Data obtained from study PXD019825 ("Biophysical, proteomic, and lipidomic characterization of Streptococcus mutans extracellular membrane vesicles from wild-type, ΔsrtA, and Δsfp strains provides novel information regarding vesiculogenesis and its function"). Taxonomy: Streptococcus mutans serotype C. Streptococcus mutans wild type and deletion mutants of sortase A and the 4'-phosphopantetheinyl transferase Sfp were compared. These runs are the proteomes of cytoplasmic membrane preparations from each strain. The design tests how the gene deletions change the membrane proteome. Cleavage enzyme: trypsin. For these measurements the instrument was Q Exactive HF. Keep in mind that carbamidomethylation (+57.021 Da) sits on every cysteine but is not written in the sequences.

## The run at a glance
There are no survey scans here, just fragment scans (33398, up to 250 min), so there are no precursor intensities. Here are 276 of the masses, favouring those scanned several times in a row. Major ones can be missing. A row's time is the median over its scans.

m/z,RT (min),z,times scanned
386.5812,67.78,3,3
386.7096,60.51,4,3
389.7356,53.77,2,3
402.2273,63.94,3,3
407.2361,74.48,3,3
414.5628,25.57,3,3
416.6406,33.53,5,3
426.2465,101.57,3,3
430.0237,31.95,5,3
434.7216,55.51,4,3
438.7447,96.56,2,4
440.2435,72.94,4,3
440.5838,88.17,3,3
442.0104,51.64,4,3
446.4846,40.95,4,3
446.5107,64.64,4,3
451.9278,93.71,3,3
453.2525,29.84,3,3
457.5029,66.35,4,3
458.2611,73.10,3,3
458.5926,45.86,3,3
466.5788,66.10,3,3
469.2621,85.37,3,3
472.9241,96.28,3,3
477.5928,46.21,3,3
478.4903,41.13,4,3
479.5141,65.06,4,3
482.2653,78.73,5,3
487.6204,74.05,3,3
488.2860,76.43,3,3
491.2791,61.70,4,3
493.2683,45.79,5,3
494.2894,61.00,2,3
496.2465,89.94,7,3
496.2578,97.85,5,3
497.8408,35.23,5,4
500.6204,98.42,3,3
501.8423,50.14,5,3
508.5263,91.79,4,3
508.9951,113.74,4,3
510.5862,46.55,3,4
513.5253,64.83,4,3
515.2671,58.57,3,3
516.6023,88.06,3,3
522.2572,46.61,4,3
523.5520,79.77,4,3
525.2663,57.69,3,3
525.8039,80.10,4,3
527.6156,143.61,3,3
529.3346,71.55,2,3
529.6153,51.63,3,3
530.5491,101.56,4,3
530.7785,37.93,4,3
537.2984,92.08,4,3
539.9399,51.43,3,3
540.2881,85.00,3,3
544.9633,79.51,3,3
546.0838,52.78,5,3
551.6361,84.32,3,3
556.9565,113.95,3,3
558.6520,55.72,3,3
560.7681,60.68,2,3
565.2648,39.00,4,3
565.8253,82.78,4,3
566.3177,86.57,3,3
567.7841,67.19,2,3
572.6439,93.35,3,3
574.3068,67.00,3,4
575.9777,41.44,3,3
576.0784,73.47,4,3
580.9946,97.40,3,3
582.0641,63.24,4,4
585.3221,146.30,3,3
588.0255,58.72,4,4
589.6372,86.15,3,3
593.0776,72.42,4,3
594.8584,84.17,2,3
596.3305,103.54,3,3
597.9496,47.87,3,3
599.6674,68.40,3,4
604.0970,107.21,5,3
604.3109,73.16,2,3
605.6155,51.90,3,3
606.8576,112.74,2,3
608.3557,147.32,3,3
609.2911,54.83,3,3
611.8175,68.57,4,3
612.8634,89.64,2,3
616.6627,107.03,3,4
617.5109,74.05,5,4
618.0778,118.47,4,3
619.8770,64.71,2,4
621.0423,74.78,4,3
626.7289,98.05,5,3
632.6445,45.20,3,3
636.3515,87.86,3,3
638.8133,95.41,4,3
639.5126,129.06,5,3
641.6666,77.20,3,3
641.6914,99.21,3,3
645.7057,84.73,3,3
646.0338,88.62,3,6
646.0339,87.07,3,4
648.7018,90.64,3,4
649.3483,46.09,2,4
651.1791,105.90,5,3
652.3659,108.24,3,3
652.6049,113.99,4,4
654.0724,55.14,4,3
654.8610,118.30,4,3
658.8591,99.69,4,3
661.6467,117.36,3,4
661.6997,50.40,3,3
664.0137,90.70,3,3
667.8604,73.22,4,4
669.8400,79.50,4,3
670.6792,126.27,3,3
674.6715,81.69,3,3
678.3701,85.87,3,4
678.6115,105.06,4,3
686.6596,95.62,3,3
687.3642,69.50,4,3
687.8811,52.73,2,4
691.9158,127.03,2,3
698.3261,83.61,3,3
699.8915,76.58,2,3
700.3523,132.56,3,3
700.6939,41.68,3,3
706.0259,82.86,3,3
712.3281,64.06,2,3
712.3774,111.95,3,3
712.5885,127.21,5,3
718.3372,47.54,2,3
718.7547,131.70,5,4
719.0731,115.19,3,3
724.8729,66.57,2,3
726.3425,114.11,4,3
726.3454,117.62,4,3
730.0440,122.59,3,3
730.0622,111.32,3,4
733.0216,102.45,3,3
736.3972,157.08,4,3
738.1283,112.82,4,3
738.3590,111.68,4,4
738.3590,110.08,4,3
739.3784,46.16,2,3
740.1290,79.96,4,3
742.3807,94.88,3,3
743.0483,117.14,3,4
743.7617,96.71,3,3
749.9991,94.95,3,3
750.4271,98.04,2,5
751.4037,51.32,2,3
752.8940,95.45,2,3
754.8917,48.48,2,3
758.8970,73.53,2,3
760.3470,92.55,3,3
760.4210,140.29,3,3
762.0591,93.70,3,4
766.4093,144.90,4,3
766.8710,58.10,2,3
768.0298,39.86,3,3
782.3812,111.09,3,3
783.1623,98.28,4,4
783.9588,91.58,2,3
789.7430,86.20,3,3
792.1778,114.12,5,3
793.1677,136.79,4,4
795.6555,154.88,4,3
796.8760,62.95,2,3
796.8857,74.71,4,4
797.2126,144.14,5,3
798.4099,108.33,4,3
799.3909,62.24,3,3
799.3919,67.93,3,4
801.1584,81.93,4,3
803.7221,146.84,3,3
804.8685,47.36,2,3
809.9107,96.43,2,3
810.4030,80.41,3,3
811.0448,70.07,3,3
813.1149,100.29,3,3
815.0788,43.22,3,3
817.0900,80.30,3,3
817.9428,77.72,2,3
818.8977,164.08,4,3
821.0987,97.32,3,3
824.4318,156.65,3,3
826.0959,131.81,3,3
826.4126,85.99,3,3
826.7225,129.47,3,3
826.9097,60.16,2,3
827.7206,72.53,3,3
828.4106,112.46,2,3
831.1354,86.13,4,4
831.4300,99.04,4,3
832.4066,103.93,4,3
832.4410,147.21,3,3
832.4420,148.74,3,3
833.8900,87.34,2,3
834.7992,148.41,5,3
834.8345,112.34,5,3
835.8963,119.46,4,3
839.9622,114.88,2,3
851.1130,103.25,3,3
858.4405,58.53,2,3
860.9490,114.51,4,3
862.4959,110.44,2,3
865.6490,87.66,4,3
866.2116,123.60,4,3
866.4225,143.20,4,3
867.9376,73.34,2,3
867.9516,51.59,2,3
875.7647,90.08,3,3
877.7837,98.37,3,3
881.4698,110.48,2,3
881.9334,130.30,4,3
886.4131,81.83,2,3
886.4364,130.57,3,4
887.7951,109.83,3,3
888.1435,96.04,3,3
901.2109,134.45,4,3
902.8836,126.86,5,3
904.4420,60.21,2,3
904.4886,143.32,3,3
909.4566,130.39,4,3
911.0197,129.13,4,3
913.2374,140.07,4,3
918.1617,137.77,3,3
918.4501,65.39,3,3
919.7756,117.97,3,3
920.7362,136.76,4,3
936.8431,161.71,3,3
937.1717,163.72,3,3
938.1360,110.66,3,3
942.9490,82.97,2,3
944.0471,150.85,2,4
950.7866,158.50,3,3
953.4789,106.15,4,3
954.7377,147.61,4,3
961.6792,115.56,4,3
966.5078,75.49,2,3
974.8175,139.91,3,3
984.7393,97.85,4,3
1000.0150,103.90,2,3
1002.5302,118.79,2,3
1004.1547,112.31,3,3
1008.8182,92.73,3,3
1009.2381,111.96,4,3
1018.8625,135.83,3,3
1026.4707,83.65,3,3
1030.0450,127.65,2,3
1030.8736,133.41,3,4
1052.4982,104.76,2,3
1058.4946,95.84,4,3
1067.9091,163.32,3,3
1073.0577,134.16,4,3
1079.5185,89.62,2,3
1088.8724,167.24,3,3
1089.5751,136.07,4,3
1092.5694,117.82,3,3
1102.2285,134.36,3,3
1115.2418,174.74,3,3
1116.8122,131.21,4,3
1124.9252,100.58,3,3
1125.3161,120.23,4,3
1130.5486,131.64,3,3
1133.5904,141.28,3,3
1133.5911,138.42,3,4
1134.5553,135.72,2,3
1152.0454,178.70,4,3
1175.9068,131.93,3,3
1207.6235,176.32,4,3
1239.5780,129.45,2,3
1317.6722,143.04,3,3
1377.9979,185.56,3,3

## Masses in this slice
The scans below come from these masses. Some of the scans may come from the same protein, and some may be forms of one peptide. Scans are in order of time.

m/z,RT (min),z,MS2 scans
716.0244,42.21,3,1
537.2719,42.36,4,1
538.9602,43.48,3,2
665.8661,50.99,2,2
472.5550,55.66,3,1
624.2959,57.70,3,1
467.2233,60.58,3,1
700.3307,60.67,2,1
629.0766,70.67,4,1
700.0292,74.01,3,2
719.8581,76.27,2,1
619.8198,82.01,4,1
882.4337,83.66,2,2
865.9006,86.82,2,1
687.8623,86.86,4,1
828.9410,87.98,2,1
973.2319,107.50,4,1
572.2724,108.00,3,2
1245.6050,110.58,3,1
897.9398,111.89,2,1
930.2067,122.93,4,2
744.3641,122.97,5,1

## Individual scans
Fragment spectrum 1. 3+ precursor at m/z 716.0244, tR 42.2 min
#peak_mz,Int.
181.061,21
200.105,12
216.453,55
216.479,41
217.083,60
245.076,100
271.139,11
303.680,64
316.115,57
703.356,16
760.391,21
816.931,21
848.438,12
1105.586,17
Assignment: DEAAQIIDNAKETGKAQESK (confidence 90%)
From: ATP synthase subunit b (atpF, P95785)
Fragment ions: 200.105 is AQ internal, 217.083 is a2, 245.076 is b2, 271.139 is AAQ internal, 316.115 is b3, 703.356 is y13 2+, 848.438 is y8, 1105.586 is y10

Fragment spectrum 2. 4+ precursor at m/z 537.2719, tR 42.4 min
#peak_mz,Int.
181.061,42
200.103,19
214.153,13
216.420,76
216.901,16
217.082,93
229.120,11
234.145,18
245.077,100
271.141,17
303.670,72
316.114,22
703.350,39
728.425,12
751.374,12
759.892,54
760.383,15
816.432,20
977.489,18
The same neutral mass as scan 1, at another charge and at about the same time. Recurring here: scan 1's b2, b3 and y13 2+.
Assignment: DEAAQIIDNAKETGKAQESK (confidence 90%)
From: ATP synthase subunit b (atpF, P95785)
Fragment ions: 200.103 is AQ internal, 217.082 is a2, 229.120 is ID internal, 234.145 is y2, 245.077 is b2, 271.141 is AAQ internal, 316.114 is b3, 703.350 is y13 2+, 751.374 is y14-NH3 2+, 759.892 is y14 2+, 816.432 is y15 2+, 977.489 is y9

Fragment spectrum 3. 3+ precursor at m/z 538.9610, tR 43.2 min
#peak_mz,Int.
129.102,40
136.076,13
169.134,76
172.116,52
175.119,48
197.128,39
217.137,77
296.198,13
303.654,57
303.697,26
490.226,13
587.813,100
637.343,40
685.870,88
Assignment: MIPVVIEQTSRGER (confidence 90%)
From: ATP-dependent Clp protease proteolytic subunit (clpP, Q8DST7)
Fragment ions: 169.134 is PV-CO internal, 175.119 is y1, 197.128 is PV internal, 217.137 is a2, 296.198 is PVV internal, 587.813 is y10 2+, 637.343 is y11 2+, 685.870 is y12 2+

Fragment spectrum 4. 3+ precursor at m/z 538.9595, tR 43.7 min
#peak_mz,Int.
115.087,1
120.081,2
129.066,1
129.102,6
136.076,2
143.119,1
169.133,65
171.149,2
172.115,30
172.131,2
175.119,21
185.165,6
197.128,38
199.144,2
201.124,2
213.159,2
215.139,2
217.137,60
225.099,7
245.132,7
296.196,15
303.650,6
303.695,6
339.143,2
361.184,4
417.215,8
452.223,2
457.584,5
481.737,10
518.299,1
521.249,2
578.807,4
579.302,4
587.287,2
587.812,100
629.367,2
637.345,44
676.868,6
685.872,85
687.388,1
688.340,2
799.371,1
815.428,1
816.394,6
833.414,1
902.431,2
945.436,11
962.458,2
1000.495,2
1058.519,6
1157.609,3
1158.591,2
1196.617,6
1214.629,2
The same precursor as scan 3. The peaks in common include that scan's y1, y10 2+, y11 2+ and y12 2+.
Assignment: MIPVVIEQTSRGER (confidence 99%)
From: ATP-dependent Clp protease proteolytic subunit (clpP, Q8DST7)
Fragment ions: 169.133 is PV-CO internal, 171.149 is VV-CO internal, 175.119 is y1, 185.165 is VI-CO internal, 197.128 is PV internal, 199.144 is VV internal, 213.159 is VI internal, 217.137 is a2, 245.132 is b2, 296.196 is PVV internal, 361.184 is y3, 417.215 is y7 2+, 457.584 is y12 3+, 481.737 is y8 2+, 578.807 is y10-H2O 2+, 579.302 is y10-NH3 2+, 587.287 is y5-NH3, 587.812 is y10 2+, 637.345 is y11 2+, 676.868 is y12-H2O 2+, 685.872 is y12 2+, 688.340 is y6-NH3, 816.394 is y7-NH3, 833.414 is y7, 945.436 is y8-NH3, 962.458 is y8, 1058.519 is y9-NH3

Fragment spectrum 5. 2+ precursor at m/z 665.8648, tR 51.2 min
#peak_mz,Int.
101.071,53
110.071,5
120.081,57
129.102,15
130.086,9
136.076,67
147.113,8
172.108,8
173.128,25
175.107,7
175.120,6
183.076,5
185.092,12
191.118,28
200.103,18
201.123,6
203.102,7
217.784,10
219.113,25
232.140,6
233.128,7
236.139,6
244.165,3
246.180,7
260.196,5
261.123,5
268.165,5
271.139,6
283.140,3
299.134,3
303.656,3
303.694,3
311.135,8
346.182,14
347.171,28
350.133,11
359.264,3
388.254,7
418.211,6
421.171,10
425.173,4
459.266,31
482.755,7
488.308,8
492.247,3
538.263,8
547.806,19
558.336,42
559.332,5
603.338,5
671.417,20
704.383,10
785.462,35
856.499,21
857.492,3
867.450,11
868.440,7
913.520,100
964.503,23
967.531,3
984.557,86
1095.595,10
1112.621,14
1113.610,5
Assignment: FAQAGANIVLNGR (confidence 99%)
From: 3-oxoacyl-[acyl-carrier-protein] reductase (fabG, A0AAX1K2C8)
Fragment ions: 101.071 is imm Q, 120.081 is imm F, 172.108 is AQ-CO internal, 175.120 is y1, 191.118 is a2, 200.103 is AQ internal, 219.113 is b2, 232.140 is y2, 271.139 is AQA internal, 346.182 is y3, 347.171 is b3, 418.211 is b4, 459.266 is y4, 558.336 is y5, 671.417 is y6, 785.462 is y7, 856.499 is y8, 913.520 is y9, 967.531 is b10-H2O, 984.557 is y10, 1095.595 is y11-NH3, 1112.621 is y11

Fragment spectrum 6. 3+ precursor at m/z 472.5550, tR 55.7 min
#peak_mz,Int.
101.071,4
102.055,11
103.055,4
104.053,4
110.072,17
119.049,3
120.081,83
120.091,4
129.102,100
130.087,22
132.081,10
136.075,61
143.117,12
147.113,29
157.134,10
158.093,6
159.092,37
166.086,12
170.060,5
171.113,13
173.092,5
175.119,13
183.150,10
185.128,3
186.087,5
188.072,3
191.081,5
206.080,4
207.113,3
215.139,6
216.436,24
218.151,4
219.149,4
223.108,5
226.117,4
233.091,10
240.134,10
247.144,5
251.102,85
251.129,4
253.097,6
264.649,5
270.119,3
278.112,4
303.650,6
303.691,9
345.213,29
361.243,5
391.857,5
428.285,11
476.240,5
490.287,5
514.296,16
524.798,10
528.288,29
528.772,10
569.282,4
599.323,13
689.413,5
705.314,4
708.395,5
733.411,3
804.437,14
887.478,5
Assignment: DYWM[Oxidation]DAKETLK (confidence 99%)
From: ATP-dependent Clp protease proteolytic subunit (clpP, Q8DST7)
Fragment ions: 102.055 is imm E, 104.053 is imm M, 129.102 is y1-H2O, 130.087 is y1-NH3, 136.075 is imm Y, 147.113 is y1, 159.092 is imm W, 251.102 is a2, 345.213 is y6 2+, 361.243 is y3, 476.240 is y8 2+, 490.287 is y4, 569.282 is y9 2+, 689.413 is y6, 804.437 is y7, 887.478 is y8-CH4SO

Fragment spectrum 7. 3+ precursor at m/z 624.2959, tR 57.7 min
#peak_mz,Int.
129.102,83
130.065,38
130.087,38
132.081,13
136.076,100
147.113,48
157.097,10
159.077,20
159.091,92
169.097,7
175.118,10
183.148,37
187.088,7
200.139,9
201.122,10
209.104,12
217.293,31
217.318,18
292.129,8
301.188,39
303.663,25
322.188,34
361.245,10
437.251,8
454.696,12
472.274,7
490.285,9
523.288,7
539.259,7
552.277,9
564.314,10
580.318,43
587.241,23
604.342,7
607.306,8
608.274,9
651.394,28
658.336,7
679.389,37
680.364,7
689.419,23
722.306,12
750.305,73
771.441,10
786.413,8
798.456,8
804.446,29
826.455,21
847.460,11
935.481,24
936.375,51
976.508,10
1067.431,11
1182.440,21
Relative to scan 6, the neutral mass is about 455.22 Da heavier. The peaks in common include scan 6's y1, y3, y4, y6 and y7.
Assignment: DAERDYWMDAKETLK (confidence 99%)
From: ATP-dependent Clp protease proteolytic subunit (clpP, Q8DST7)
Fragment ions: 129.102 is y1-H2O, 130.087 is y1-NH3, 136.076 is imm Y, 147.113 is y1, 159.077 is a2, 159.091 is imm W, 200.139 is AK internal, 361.245 is y3, 472.274 is y4-H2O, 490.285 is y4, 552.277 is y9-H2O 2+, 587.241 is b5, 689.419 is y6, 722.306 is a6, 750.305 is b6, 804.446 is y7, 935.481 is y8, 936.375 is b7, 1067.431 is b8, 1182.440 is b9

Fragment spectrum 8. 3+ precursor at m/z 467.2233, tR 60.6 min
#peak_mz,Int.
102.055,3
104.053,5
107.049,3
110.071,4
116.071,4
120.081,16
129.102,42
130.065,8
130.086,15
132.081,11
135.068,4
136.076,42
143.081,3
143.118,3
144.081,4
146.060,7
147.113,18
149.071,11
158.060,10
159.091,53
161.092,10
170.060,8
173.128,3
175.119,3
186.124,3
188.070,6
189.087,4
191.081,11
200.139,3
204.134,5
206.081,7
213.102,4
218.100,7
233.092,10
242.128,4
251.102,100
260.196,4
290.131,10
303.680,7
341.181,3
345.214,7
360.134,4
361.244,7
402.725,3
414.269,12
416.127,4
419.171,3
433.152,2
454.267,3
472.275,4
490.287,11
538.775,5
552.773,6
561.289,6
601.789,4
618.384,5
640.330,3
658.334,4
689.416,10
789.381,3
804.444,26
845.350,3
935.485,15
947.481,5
Against scan 6, this peptide measures about 16.00 Da lighter. Recurring here: that scan's y1, y3, y4, y6, y6 2+ and y7. Shifted by that mass, divided by the ion's charge: that scan's y9 2+ to 561.289.
Assignment: DYWMDAKETLK (confidence 99%)
From: ATP-dependent Clp protease proteolytic subunit (clpP, Q8DST7)
Fragment ions: 102.055 is imm E, 104.053 is imm M, 129.102 is y1-H2O, 130.086 is y1-NH3, 136.076 is imm Y, 147.113 is y1, 159.091 is imm W, 200.139 is AK internal, 251.102 is a2, 260.196 is y2, 345.214 is y6 2+, 361.244 is y3, 402.725 is y7 2+, 433.152 is WMD internal, 472.275 is y4-H2O, 490.287 is y4, 552.773 is y9-NH3 2+, 561.289 is y9 2+, 618.384 is y5, 689.416 is y6, 804.444 is y7, 935.485 is y8

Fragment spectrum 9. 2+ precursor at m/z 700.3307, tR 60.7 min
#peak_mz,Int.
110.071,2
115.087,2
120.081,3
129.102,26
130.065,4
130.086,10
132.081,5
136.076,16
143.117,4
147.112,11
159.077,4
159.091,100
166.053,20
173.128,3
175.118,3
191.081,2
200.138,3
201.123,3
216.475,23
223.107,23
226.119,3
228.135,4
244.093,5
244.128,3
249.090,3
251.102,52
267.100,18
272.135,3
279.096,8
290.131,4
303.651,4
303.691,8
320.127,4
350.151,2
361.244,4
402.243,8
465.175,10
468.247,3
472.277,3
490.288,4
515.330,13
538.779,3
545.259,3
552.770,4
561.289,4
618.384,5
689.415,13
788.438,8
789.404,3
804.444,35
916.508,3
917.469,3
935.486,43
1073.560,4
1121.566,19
Same neutral mass as scan 8, at another charge and at about the same time. The peaks in common include scan 8's y1, y3, y4, y5, y6, y7, y8 and y9 2+.
Assignment: DYWMDAKETLK (confidence 99%)
From: ATP-dependent Clp protease proteolytic subunit (clpP, Q8DST7)
Fragment ions: 129.102 is y1-H2O, 130.086 is y1-NH3, 136.076 is imm Y, 147.112 is y1, 159.091 is imm W, 200.138 is AK internal, 251.102 is a2, 279.096 is b2, 350.151 is YW internal, 361.244 is y3, 465.175 is b3, 468.247 is y8 2+, 472.277 is y4-H2O, 490.288 is y4, 552.770 is y9-NH3 2+, 561.289 is y9 2+, 618.384 is y5, 689.415 is y6, 804.444 is y7, 917.469 is y8-H2O, 935.486 is y8, 1121.566 is y9

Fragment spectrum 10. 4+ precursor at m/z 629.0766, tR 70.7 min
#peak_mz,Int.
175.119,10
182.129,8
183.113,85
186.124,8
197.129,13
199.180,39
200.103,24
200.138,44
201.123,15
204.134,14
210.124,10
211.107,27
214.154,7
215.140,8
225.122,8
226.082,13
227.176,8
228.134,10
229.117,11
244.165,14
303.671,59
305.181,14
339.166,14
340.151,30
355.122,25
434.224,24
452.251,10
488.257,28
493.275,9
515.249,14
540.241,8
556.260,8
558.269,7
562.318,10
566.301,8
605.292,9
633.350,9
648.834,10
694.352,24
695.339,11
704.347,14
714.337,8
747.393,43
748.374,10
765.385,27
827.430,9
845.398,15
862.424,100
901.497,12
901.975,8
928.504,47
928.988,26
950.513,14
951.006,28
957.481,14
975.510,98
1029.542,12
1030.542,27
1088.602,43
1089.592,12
Assignment: QVELNQAKDEAAQIIDNAKETGK (confidence 90%)
From: ATP synthase subunit b (atpF, P95785)
Fragment ions: 186.124 is y2-H2O, 199.180 is II-CO internal, 200.103 is QA internal, 200.138 is a2, 201.123 is VE-CO internal, 204.134 is y2, 210.124 is b2-H2O, 211.107 is b2-NH3, 227.176 is II internal, 228.134 is b2, 229.117 is VE internal, 305.181 is y3, 339.166 is b3-H2O, 340.151 is b3-NH3, 434.224 is y4, 452.251 is b4-H2O, 488.257 is y9 2+, 562.318 is y5, 605.292 is b11-NH3 2+, 633.350 is y6, 694.352 is b6-H2O, 695.339 is b6-NH3, 704.347 is b13-H2O 2+, 747.393 is y7, 765.385 is b7-H2O, 845.398 is y8-NH3, 862.424 is y8, 975.510 is y9

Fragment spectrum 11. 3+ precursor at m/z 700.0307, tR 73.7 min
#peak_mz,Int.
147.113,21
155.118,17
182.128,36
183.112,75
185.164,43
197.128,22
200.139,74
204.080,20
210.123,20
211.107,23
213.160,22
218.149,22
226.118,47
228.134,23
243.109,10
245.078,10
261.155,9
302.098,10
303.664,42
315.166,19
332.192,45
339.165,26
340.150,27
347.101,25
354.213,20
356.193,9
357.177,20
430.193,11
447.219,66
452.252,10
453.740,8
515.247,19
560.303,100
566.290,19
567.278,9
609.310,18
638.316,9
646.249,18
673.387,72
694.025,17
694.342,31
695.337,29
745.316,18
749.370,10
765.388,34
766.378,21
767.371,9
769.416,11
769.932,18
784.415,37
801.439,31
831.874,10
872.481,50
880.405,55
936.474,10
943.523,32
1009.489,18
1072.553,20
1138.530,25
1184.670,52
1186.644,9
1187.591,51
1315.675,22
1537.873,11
Relative to scan 10, the neutral mass is about 415.21 Da lighter. Shared peaks include that scan's b2. Moved by the same mass: scan 10's y5 to 147.113 (y1 here), y6 to 218.149 (y2 here), y7 to 332.192 (y3 here), y8 to 447.219 (y4 here), y9 to 560.303 (y5 here).
Assignment: QVELNQAKDEAAQIIDNAK (confidence 99%)
From: ATP synthase subunit b (atpF, P95785)
Fragment ions: 147.113 is y1, 200.139 is a2, 210.123 is b2-H2O, 211.107 is b2-NH3, 218.149 is y2, 228.134 is b2, 243.109 is NQ internal, 245.078 is DE internal, 315.166 is y3-NH3, 332.192 is y3, 339.165 is b3-H2O, 340.150 is b3-NH3, 356.193 is LNQ internal, 357.177 is b3, 430.193 is y4-NH3, 447.219 is y4, 452.252 is b4-H2O, 560.303 is y5, 566.290 is b5-H2O, 567.278 is b5-NH3, 673.387 is y6, 694.025 is precursor-H2O 3+, 695.337 is b6-NH3, 765.388 is b7-H2O, 766.378 is b7-NH3, 784.415 is y7-NH3, 801.439 is y7, 872.481 is y8, 943.523 is y9, 1009.489 is b9-NH3, 1072.553 is y10, 1138.530 is b10-NH3, 1187.591 is y11, 1315.675 is y12

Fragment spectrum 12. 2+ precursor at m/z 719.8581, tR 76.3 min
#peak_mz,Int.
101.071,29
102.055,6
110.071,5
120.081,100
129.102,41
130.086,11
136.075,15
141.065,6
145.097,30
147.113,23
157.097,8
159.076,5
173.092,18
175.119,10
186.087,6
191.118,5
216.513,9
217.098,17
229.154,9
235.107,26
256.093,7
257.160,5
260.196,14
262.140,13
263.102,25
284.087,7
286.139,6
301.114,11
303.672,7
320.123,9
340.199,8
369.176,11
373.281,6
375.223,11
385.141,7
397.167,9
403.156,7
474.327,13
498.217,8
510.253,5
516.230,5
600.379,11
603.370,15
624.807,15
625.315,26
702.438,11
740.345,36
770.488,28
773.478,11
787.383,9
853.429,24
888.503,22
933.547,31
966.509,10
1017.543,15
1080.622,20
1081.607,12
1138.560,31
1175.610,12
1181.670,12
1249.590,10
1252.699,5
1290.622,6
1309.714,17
Assignment: TAQGDLIDSYLDK (confidence 99%)
From: ATP synthase subunit b (atpF, P95785)
Fragment ions: 101.071 is imm Q, 129.102 is y1-H2O, 130.086 is y1-NH3, 136.075 is imm Y, 145.097 is a2, 147.113 is y1, 173.092 is b2, 262.140 is y2, 286.139 is GDL internal, 301.114 is QGD internal, 375.223 is y3, 624.807 is y11-H2O 2+, 625.315 is y5, 740.345 is y6, 853.429 is y7, 966.509 is y8, 1138.560 is y10, 1249.590 is y11-NH3
Probably co-isolated: FDGTEDAVETIIK, 2+, precursor 719.36. Ions: 260.196 is y2, 263.102 is b2, 320.123 is b3, 373.281 is y3, 474.327 is y4, 603.370 is y5, 702.438 is y6, 773.478 is y7, 888.503 is y8, 1017.543 is y9, 1175.610 is y11

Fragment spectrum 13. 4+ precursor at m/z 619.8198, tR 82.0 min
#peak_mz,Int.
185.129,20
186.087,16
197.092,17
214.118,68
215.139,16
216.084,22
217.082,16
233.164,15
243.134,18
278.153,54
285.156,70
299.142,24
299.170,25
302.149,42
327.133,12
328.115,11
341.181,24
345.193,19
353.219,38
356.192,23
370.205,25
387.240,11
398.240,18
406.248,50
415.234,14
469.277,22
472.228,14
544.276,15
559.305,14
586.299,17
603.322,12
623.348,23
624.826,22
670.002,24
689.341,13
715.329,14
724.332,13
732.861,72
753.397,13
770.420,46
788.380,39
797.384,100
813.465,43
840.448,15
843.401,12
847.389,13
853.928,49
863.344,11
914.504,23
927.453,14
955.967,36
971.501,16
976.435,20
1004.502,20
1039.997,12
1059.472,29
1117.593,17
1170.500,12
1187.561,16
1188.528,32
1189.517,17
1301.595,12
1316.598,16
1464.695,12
Assignment: unassigned

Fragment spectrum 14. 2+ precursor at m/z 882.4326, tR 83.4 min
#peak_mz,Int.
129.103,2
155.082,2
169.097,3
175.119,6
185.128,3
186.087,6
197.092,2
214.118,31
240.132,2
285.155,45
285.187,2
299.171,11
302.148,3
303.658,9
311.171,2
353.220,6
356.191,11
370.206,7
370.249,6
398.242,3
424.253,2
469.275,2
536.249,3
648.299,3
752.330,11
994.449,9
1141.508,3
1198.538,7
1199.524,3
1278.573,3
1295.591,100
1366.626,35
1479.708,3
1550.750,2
Assignment: not identified

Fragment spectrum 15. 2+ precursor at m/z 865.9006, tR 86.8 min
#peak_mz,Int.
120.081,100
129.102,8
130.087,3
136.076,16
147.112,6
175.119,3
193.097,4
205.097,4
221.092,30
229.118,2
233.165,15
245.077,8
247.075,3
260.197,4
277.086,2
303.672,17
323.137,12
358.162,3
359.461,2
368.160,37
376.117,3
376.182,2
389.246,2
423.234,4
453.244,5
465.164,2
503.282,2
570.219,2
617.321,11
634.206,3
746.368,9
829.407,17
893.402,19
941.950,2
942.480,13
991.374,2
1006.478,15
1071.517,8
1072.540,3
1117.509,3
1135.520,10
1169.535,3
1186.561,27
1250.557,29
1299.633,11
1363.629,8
Assignment: YGFIDEIM[Oxidation]ENNELK (confidence 99%)
From: ATP-dependent Clp protease proteolytic subunit (clpP, Q8DST7)
Fragment ions: 120.081 is imm F, 129.102 is y1-H2O, 130.087 is y1-NH3, 136.076 is imm Y, 147.112 is y1, 193.097 is a2, 205.097 is GF internal, 221.092 is b2, 229.118 is ID internal, 245.077 is DE internal, 260.197 is y2, 277.086 is M[Oxidation]E internal, 358.162 is IDE internal, 368.160 is b3, 389.246 is y3, 503.282 is y4, 617.321 is y5, 746.368 is y6, 829.407 is y7-CH4SO, 893.402 is y7, 1006.478 is y8, 1117.509 is y9-H2O, 1135.520 is y9, 1186.561 is y10-CH4SO, 1250.557 is y10, 1299.633 is y11-CH4SO, 1363.629 is y11

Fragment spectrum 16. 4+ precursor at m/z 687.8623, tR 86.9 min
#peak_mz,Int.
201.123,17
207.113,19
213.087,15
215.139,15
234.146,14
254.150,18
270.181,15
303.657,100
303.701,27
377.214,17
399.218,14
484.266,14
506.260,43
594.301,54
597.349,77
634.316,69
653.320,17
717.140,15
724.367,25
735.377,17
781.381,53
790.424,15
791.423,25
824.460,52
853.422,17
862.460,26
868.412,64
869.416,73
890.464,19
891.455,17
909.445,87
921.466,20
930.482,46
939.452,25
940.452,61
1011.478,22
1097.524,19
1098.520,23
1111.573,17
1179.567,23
Assignment: ARQGAIINMSSVVGLAGNVGQANYAASK at M+1 (confidence 90%)
From: 3-oxoacyl-[acyl-carrier-protein] reductase (fabG, A0AAX1K2C8)
Fragment ions: 207.113 is b4 2+, 234.146 is y2, 270.181 is VGL internal, 484.266 is b5, 597.349 is b6, 653.320 is y6, 724.367 is y7, 824.460 is b8, 909.445 is y9, 1111.573 is b11-H2O, 1179.567 is y12

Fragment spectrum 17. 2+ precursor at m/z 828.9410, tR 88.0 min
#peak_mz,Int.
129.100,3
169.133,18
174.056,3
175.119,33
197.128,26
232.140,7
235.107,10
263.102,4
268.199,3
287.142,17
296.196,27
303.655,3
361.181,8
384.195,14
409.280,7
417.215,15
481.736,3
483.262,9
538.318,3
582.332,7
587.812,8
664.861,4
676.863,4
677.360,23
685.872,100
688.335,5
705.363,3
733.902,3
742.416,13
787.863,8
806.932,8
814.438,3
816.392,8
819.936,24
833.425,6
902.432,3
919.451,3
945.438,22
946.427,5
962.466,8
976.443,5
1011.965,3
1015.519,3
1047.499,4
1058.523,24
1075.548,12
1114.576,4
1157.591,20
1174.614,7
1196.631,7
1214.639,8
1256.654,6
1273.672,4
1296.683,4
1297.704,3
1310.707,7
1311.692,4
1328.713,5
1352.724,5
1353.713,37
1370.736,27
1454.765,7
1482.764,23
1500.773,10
Against scan 3, this peptide measures about 42.01 Da heavier. The peaks in common include that scan's y1, y10 2+ and y12 2+.
Assignment: [Acetyl]-MIPVVIEQTSRGER (confidence 99%)
From: ATP-dependent Clp protease proteolytic subunit (clpP, Q8DST7)
Fragment ions: 169.133 is PV-CO internal, 174.056 is b1, 175.119 is y1, 197.128 is PV internal, 287.142 is b2, 296.196 is PVV internal, 361.181 is y3, 384.195 is b3, 409.280 is IPVV internal, 417.215 is y7 2+, 481.736 is y8 2+, 483.262 is b4, 582.332 is b5, 587.812 is y10 2+, 676.863 is y12-H2O 2+, 677.360 is b12 2+, 685.872 is y12 2+, 688.335 is y6-NH3, 705.363 is y6, 733.902 is y13-NH3 2+, 742.416 is y13 2+, 816.392 is y7-NH3, 819.936 is precursor-H2O 2+, 833.425 is y7, 945.438 is y8-NH3, 962.466 is y8, 1058.523 is y9-NH3, 1075.548 is y9, 1157.591 is y10-NH3, 1174.614 is y10, 1256.654 is y11-NH3, 1273.672 is y11, 1352.724 is y12-H2O, 1353.713 is b12, 1370.736 is y12, 1454.765 is a13, 1482.764 is b13

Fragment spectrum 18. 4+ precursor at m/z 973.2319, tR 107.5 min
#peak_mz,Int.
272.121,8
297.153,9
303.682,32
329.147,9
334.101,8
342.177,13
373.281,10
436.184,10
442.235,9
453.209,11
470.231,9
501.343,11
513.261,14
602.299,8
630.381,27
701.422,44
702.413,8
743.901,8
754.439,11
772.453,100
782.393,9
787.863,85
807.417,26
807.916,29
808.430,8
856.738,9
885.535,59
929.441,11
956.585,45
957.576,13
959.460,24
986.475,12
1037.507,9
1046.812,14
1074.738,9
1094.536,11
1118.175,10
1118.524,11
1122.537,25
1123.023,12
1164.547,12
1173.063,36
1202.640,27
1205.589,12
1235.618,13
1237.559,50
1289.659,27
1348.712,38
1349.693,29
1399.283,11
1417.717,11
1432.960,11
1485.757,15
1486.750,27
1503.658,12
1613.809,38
Assignment: RFMLPNAEYLIHQPM[Oxidation]GGTGGGTQQSDMAIAAEQLLK (confidence 99%)
From: ATP-dependent Clp protease proteolytic subunit (clpP, Q8DST7)
Fragment ions: 272.121 is AAE internal, 373.281 is y3, 501.343 is y4, 630.381 is y5, 701.422 is y6, 754.439 is y7-H2O, 772.453 is y7, 807.417 is b13 2+, 807.916 is b13 2+ isotope, 885.535 is y8, 956.585 is y9, 959.460 is b8, 986.475 is b17 2+, 1094.536 is a9, 1122.537 is b9, 1164.547 is b22-NH3 2+, 1173.063 is b22 2+, 1202.640 is y11, 1235.618 is b10, 1289.659 is y12, 1348.712 is b11, 1417.717 is y13, 1485.757 is b12, 1486.750 is b12 isotope, 1613.809 is b13

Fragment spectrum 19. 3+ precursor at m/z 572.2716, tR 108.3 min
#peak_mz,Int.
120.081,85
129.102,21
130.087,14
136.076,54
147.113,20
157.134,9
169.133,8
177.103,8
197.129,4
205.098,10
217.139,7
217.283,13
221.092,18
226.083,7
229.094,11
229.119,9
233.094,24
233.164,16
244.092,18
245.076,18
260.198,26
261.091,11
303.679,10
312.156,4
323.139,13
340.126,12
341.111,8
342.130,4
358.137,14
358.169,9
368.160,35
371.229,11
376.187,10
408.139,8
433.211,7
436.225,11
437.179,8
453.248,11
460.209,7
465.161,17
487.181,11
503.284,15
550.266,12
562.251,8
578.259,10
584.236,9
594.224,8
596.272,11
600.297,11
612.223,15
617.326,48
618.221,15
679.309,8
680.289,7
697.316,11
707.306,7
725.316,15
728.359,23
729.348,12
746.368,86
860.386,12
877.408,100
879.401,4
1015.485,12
Compared with scan 15, this peptide measures about 15.99 Da lighter. Shared peaks include that scan's b2, b3, y1, y2, y4, y5 and y6. Moved by the same mass: scan 15's y7 to 877.408.
Assignment: YGFIDEIMENNELK (confidence 99%)
From: ATP-dependent Clp protease proteolytic subunit (clpP, Q8DST7)
Fragment ions: 120.081 is imm F, 129.102 is y1-H2O, 130.087 is y1-NH3, 136.076 is imm Y, 147.113 is y1, 177.103 is GF-CO internal, 205.098 is GF internal, 221.092 is b2, 226.083 is EN-H2O internal, 229.094 is NN internal, 229.119 is ID internal, 233.094 is ME-CO internal, 244.092 is EN internal, 245.076 is DE internal, 260.198 is y2, 261.091 is ME internal, 340.126 is ENN-H2O internal, 358.137 is ENN internal, 368.160 is b3, 371.229 is y3-H2O, 376.187 is FID internal, 433.211 is GFID internal, 487.181 is ENNE internal, 503.284 is y4, 578.259 is b5-H2O, 596.272 is b5, 600.297 is y5-NH3, 617.326 is y5, 697.316 is a6, 707.306 is b6-H2O, 725.316 is b6, 728.359 is y6-H2O, 729.348 is y6-NH3, 746.368 is y6, 860.386 is y7-NH3, 877.408 is y7

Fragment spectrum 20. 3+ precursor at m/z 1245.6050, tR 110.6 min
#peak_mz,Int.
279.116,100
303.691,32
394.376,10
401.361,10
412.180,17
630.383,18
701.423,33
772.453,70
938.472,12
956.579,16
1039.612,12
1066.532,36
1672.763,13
Assignment: FMLPNAEYLIHQPM[Oxidation]GGTGGGTQQSDMAIAAEQLLK at M+1 (confidence 30%); alternatively FMLPNAEYLIHQPMGGTGGGTQQSDM[Oxidation]AIAAEQLLK at M+1 (confidence 20%); alternatively another sequence or form (confidence 50%)
These differ only in where the modification sits.
From: ATP-dependent Clp protease proteolytic subunit (clpP, Q8DST7), if the peptide is right
Fragment ions (best match): 279.116 is b2, 412.180 is PNAE internal, 630.383 is y5, 701.423 is y6, 772.453 is y7, 956.579 is y9, 1672.763 is b32-NH3 2+

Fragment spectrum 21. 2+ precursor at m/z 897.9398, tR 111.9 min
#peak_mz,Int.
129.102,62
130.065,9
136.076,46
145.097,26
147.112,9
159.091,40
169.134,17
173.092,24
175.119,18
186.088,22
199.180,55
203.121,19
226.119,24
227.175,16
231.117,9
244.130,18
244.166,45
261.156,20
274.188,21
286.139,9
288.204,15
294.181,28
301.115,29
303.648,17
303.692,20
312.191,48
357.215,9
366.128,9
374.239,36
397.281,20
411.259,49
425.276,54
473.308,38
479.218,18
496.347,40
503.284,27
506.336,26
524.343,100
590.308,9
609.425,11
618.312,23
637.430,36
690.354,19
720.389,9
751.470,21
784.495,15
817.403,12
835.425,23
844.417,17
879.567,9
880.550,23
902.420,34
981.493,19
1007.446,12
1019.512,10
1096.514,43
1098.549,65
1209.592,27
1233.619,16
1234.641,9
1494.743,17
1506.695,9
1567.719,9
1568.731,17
Relative to scan 12, the neutral mass is about 356.16 Da heavier. The peaks in common include scan 12's b2. Moved by the same mass: that scan's y1 to 503.284 (y5 here), y2 to 618.312 (y6 here), y5 to 981.493 (y9 here), y6 to 1096.514 (y10 here), y7 to 1209.592 (y11 here).
Assignment: TAQGDLIDSYLDKLGDA (confidence 90%)
From: ATP synthase subunit b (atpF, P95785)
Fragment ions: 136.076 is imm Y, 145.097 is a2, 173.092 is b2, 503.284 is y5, 618.312 is y6, 844.417 is b16-H2O 2+, 981.493 is y9, 1096.514 is y10, 1209.592 is y11, 1494.743 is y14

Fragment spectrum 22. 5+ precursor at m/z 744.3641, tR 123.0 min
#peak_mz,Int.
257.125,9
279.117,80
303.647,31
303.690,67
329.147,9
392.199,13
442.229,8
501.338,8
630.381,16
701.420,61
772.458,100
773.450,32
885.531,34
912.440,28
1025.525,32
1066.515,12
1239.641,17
Compared with scan 18, the neutral mass is about 172.11 Da lighter. Recurring here: scan 18's y4, y5, y6, y7 and y8.
Assignment: FMLPNAEYLIHQPMGGTGGGTQQSDMAIAAEQLLK (confidence 60%); alternatively another sequence or form (confidence 40%)
From: ATP-dependent Clp protease proteolytic subunit (clpP, Q8DST7), if the peptide is right
Fragment ions: 257.125 is QQ internal, 279.117 is b2, 329.147 is AEQ internal, 392.199 is b3, 442.229 is AEQL internal, 501.338 is y4, 630.381 is y5, 701.420 is y6, 772.458 is y7, 885.531 is y8

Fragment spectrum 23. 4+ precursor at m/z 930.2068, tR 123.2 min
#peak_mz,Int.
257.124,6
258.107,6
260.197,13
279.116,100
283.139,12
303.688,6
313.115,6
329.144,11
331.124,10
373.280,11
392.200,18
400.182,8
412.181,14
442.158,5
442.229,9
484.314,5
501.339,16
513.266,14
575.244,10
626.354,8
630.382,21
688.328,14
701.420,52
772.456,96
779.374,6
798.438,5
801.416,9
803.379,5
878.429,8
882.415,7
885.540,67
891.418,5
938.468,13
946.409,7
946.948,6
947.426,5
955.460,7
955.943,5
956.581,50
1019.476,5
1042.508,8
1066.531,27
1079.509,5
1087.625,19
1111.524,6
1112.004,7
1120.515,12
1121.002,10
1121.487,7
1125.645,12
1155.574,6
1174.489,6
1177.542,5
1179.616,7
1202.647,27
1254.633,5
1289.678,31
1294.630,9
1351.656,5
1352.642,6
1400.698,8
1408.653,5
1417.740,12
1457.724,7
Against scan 18, this peptide measures about 172.10 Da lighter. Shared peaks include scan 18's y5, y6, y7, y8, y9, y11, y12 and y13.
Assignment: FMLPNAEYLIHQPMGGTGGGTQQSDMAIAAEQLLK (confidence 99%)
From: ATP-dependent Clp protease proteolytic subunit (clpP, Q8DST7)
Fragment ions: 257.124 is QQ internal, 258.107 is EQ internal, 260.197 is y2, 279.116 is b2, 283.139 is PNA internal, 313.115 is QSD-H2O internal, 329.144 is AEQ internal, 331.124 is QSD internal, 373.280 is y3, 392.200 is b3, 400.182 is AAEQ internal, 412.181 is PNAE internal, 442.229 is AEQL internal, 484.314 is y4-NH3, 501.339 is y4, 575.244 is PNAEY internal, 630.382 is y5, 688.328 is PNAEYL internal, 701.420 is y6, 772.456 is y7, 803.379 is b7, 885.540 is y8, 956.581 is y9, 1087.625 is y10, 1202.647 is y11, 1289.678 is y12, 1400.698 is y13-NH3, 1417.740 is y13, 1457.724 is b12

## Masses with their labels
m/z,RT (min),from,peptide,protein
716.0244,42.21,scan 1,DEAAQIIDNAKETGKAQESK,atpF
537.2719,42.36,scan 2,DEAAQIIDNAKETGKAQESK,atpF
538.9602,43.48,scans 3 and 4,MIPVVIEQTSRGER,clpP
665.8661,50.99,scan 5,FAQAGANIVLNGR,fabG
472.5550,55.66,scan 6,DYWM[Oxidation]DAKETLK,clpP
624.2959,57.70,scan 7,DAERDYWMDAKETLK,clpP
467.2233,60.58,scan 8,DYWMDAKETLK,clpP
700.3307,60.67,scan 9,DYWMDAKETLK,clpP
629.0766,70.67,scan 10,QVELNQAKDEAAQIIDNAKETGK,atpF
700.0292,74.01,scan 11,QVELNQAKDEAAQIIDNAK,atpF
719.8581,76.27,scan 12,TAQGDLIDSYLDK,atpF
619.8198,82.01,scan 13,no label,-
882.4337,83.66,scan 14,no label,-
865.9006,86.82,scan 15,YGFIDEIM[Oxidation]ENNELK,clpP
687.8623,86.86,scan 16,ARQGAIINMSSVVGLAGNVGQANYAASK at M+1,fabG
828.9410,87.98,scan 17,[Acetyl]-MIPVVIEQTSRGER,clpP
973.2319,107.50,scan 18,RFMLPNAEYLIHQPM[Oxidation]GGTGGGTQQSDMAIAAEQLLK,clpP
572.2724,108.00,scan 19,YGFIDEIMENNELK,clpP
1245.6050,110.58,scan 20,FMLPNAEYLIHQPM[Oxidation]GGTGGGTQQSDMAIAAEQLLK at M+1 (only a guess),"clpP, if the peptide is right"
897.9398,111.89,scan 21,TAQGDLIDSYLDKLGDA,atpF
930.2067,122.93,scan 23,FMLPNAEYLIHQPMGGTGGGTQQSDMAIAAEQLLK,clpP
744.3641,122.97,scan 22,FMLPNAEYLIHQPMGGTGGGTQQSDMAIAAEQLLK (uncertain),"clpP, if the peptide is right"

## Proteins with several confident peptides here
- Scans 1, 2, 10, 11, 12 and 21: 5 peptides of ATP synthase subunit b (atpF, P95785). These scans cover residues 68-95 and 149-165 of its 165 residues.
- Scans 3, 4, 6, 7, 8, 9, 15, 17, 18, 19 and 23: 6 peptides of ATP-dependent Clp protease proteolytic subunit (clpP, Q8DST7). These scans cover residues 1-14, 110-145 and 168-196 of its 196 residues. Scans 20 and 22 may belong here too.
- Scans 5 and 16: 2 peptides of 3-oxoacyl-[acyl-carrier-protein] reductase (fabG, A0AAX1K2C8). These scans cover residues 25-37 and 130-157 of its 244 residues.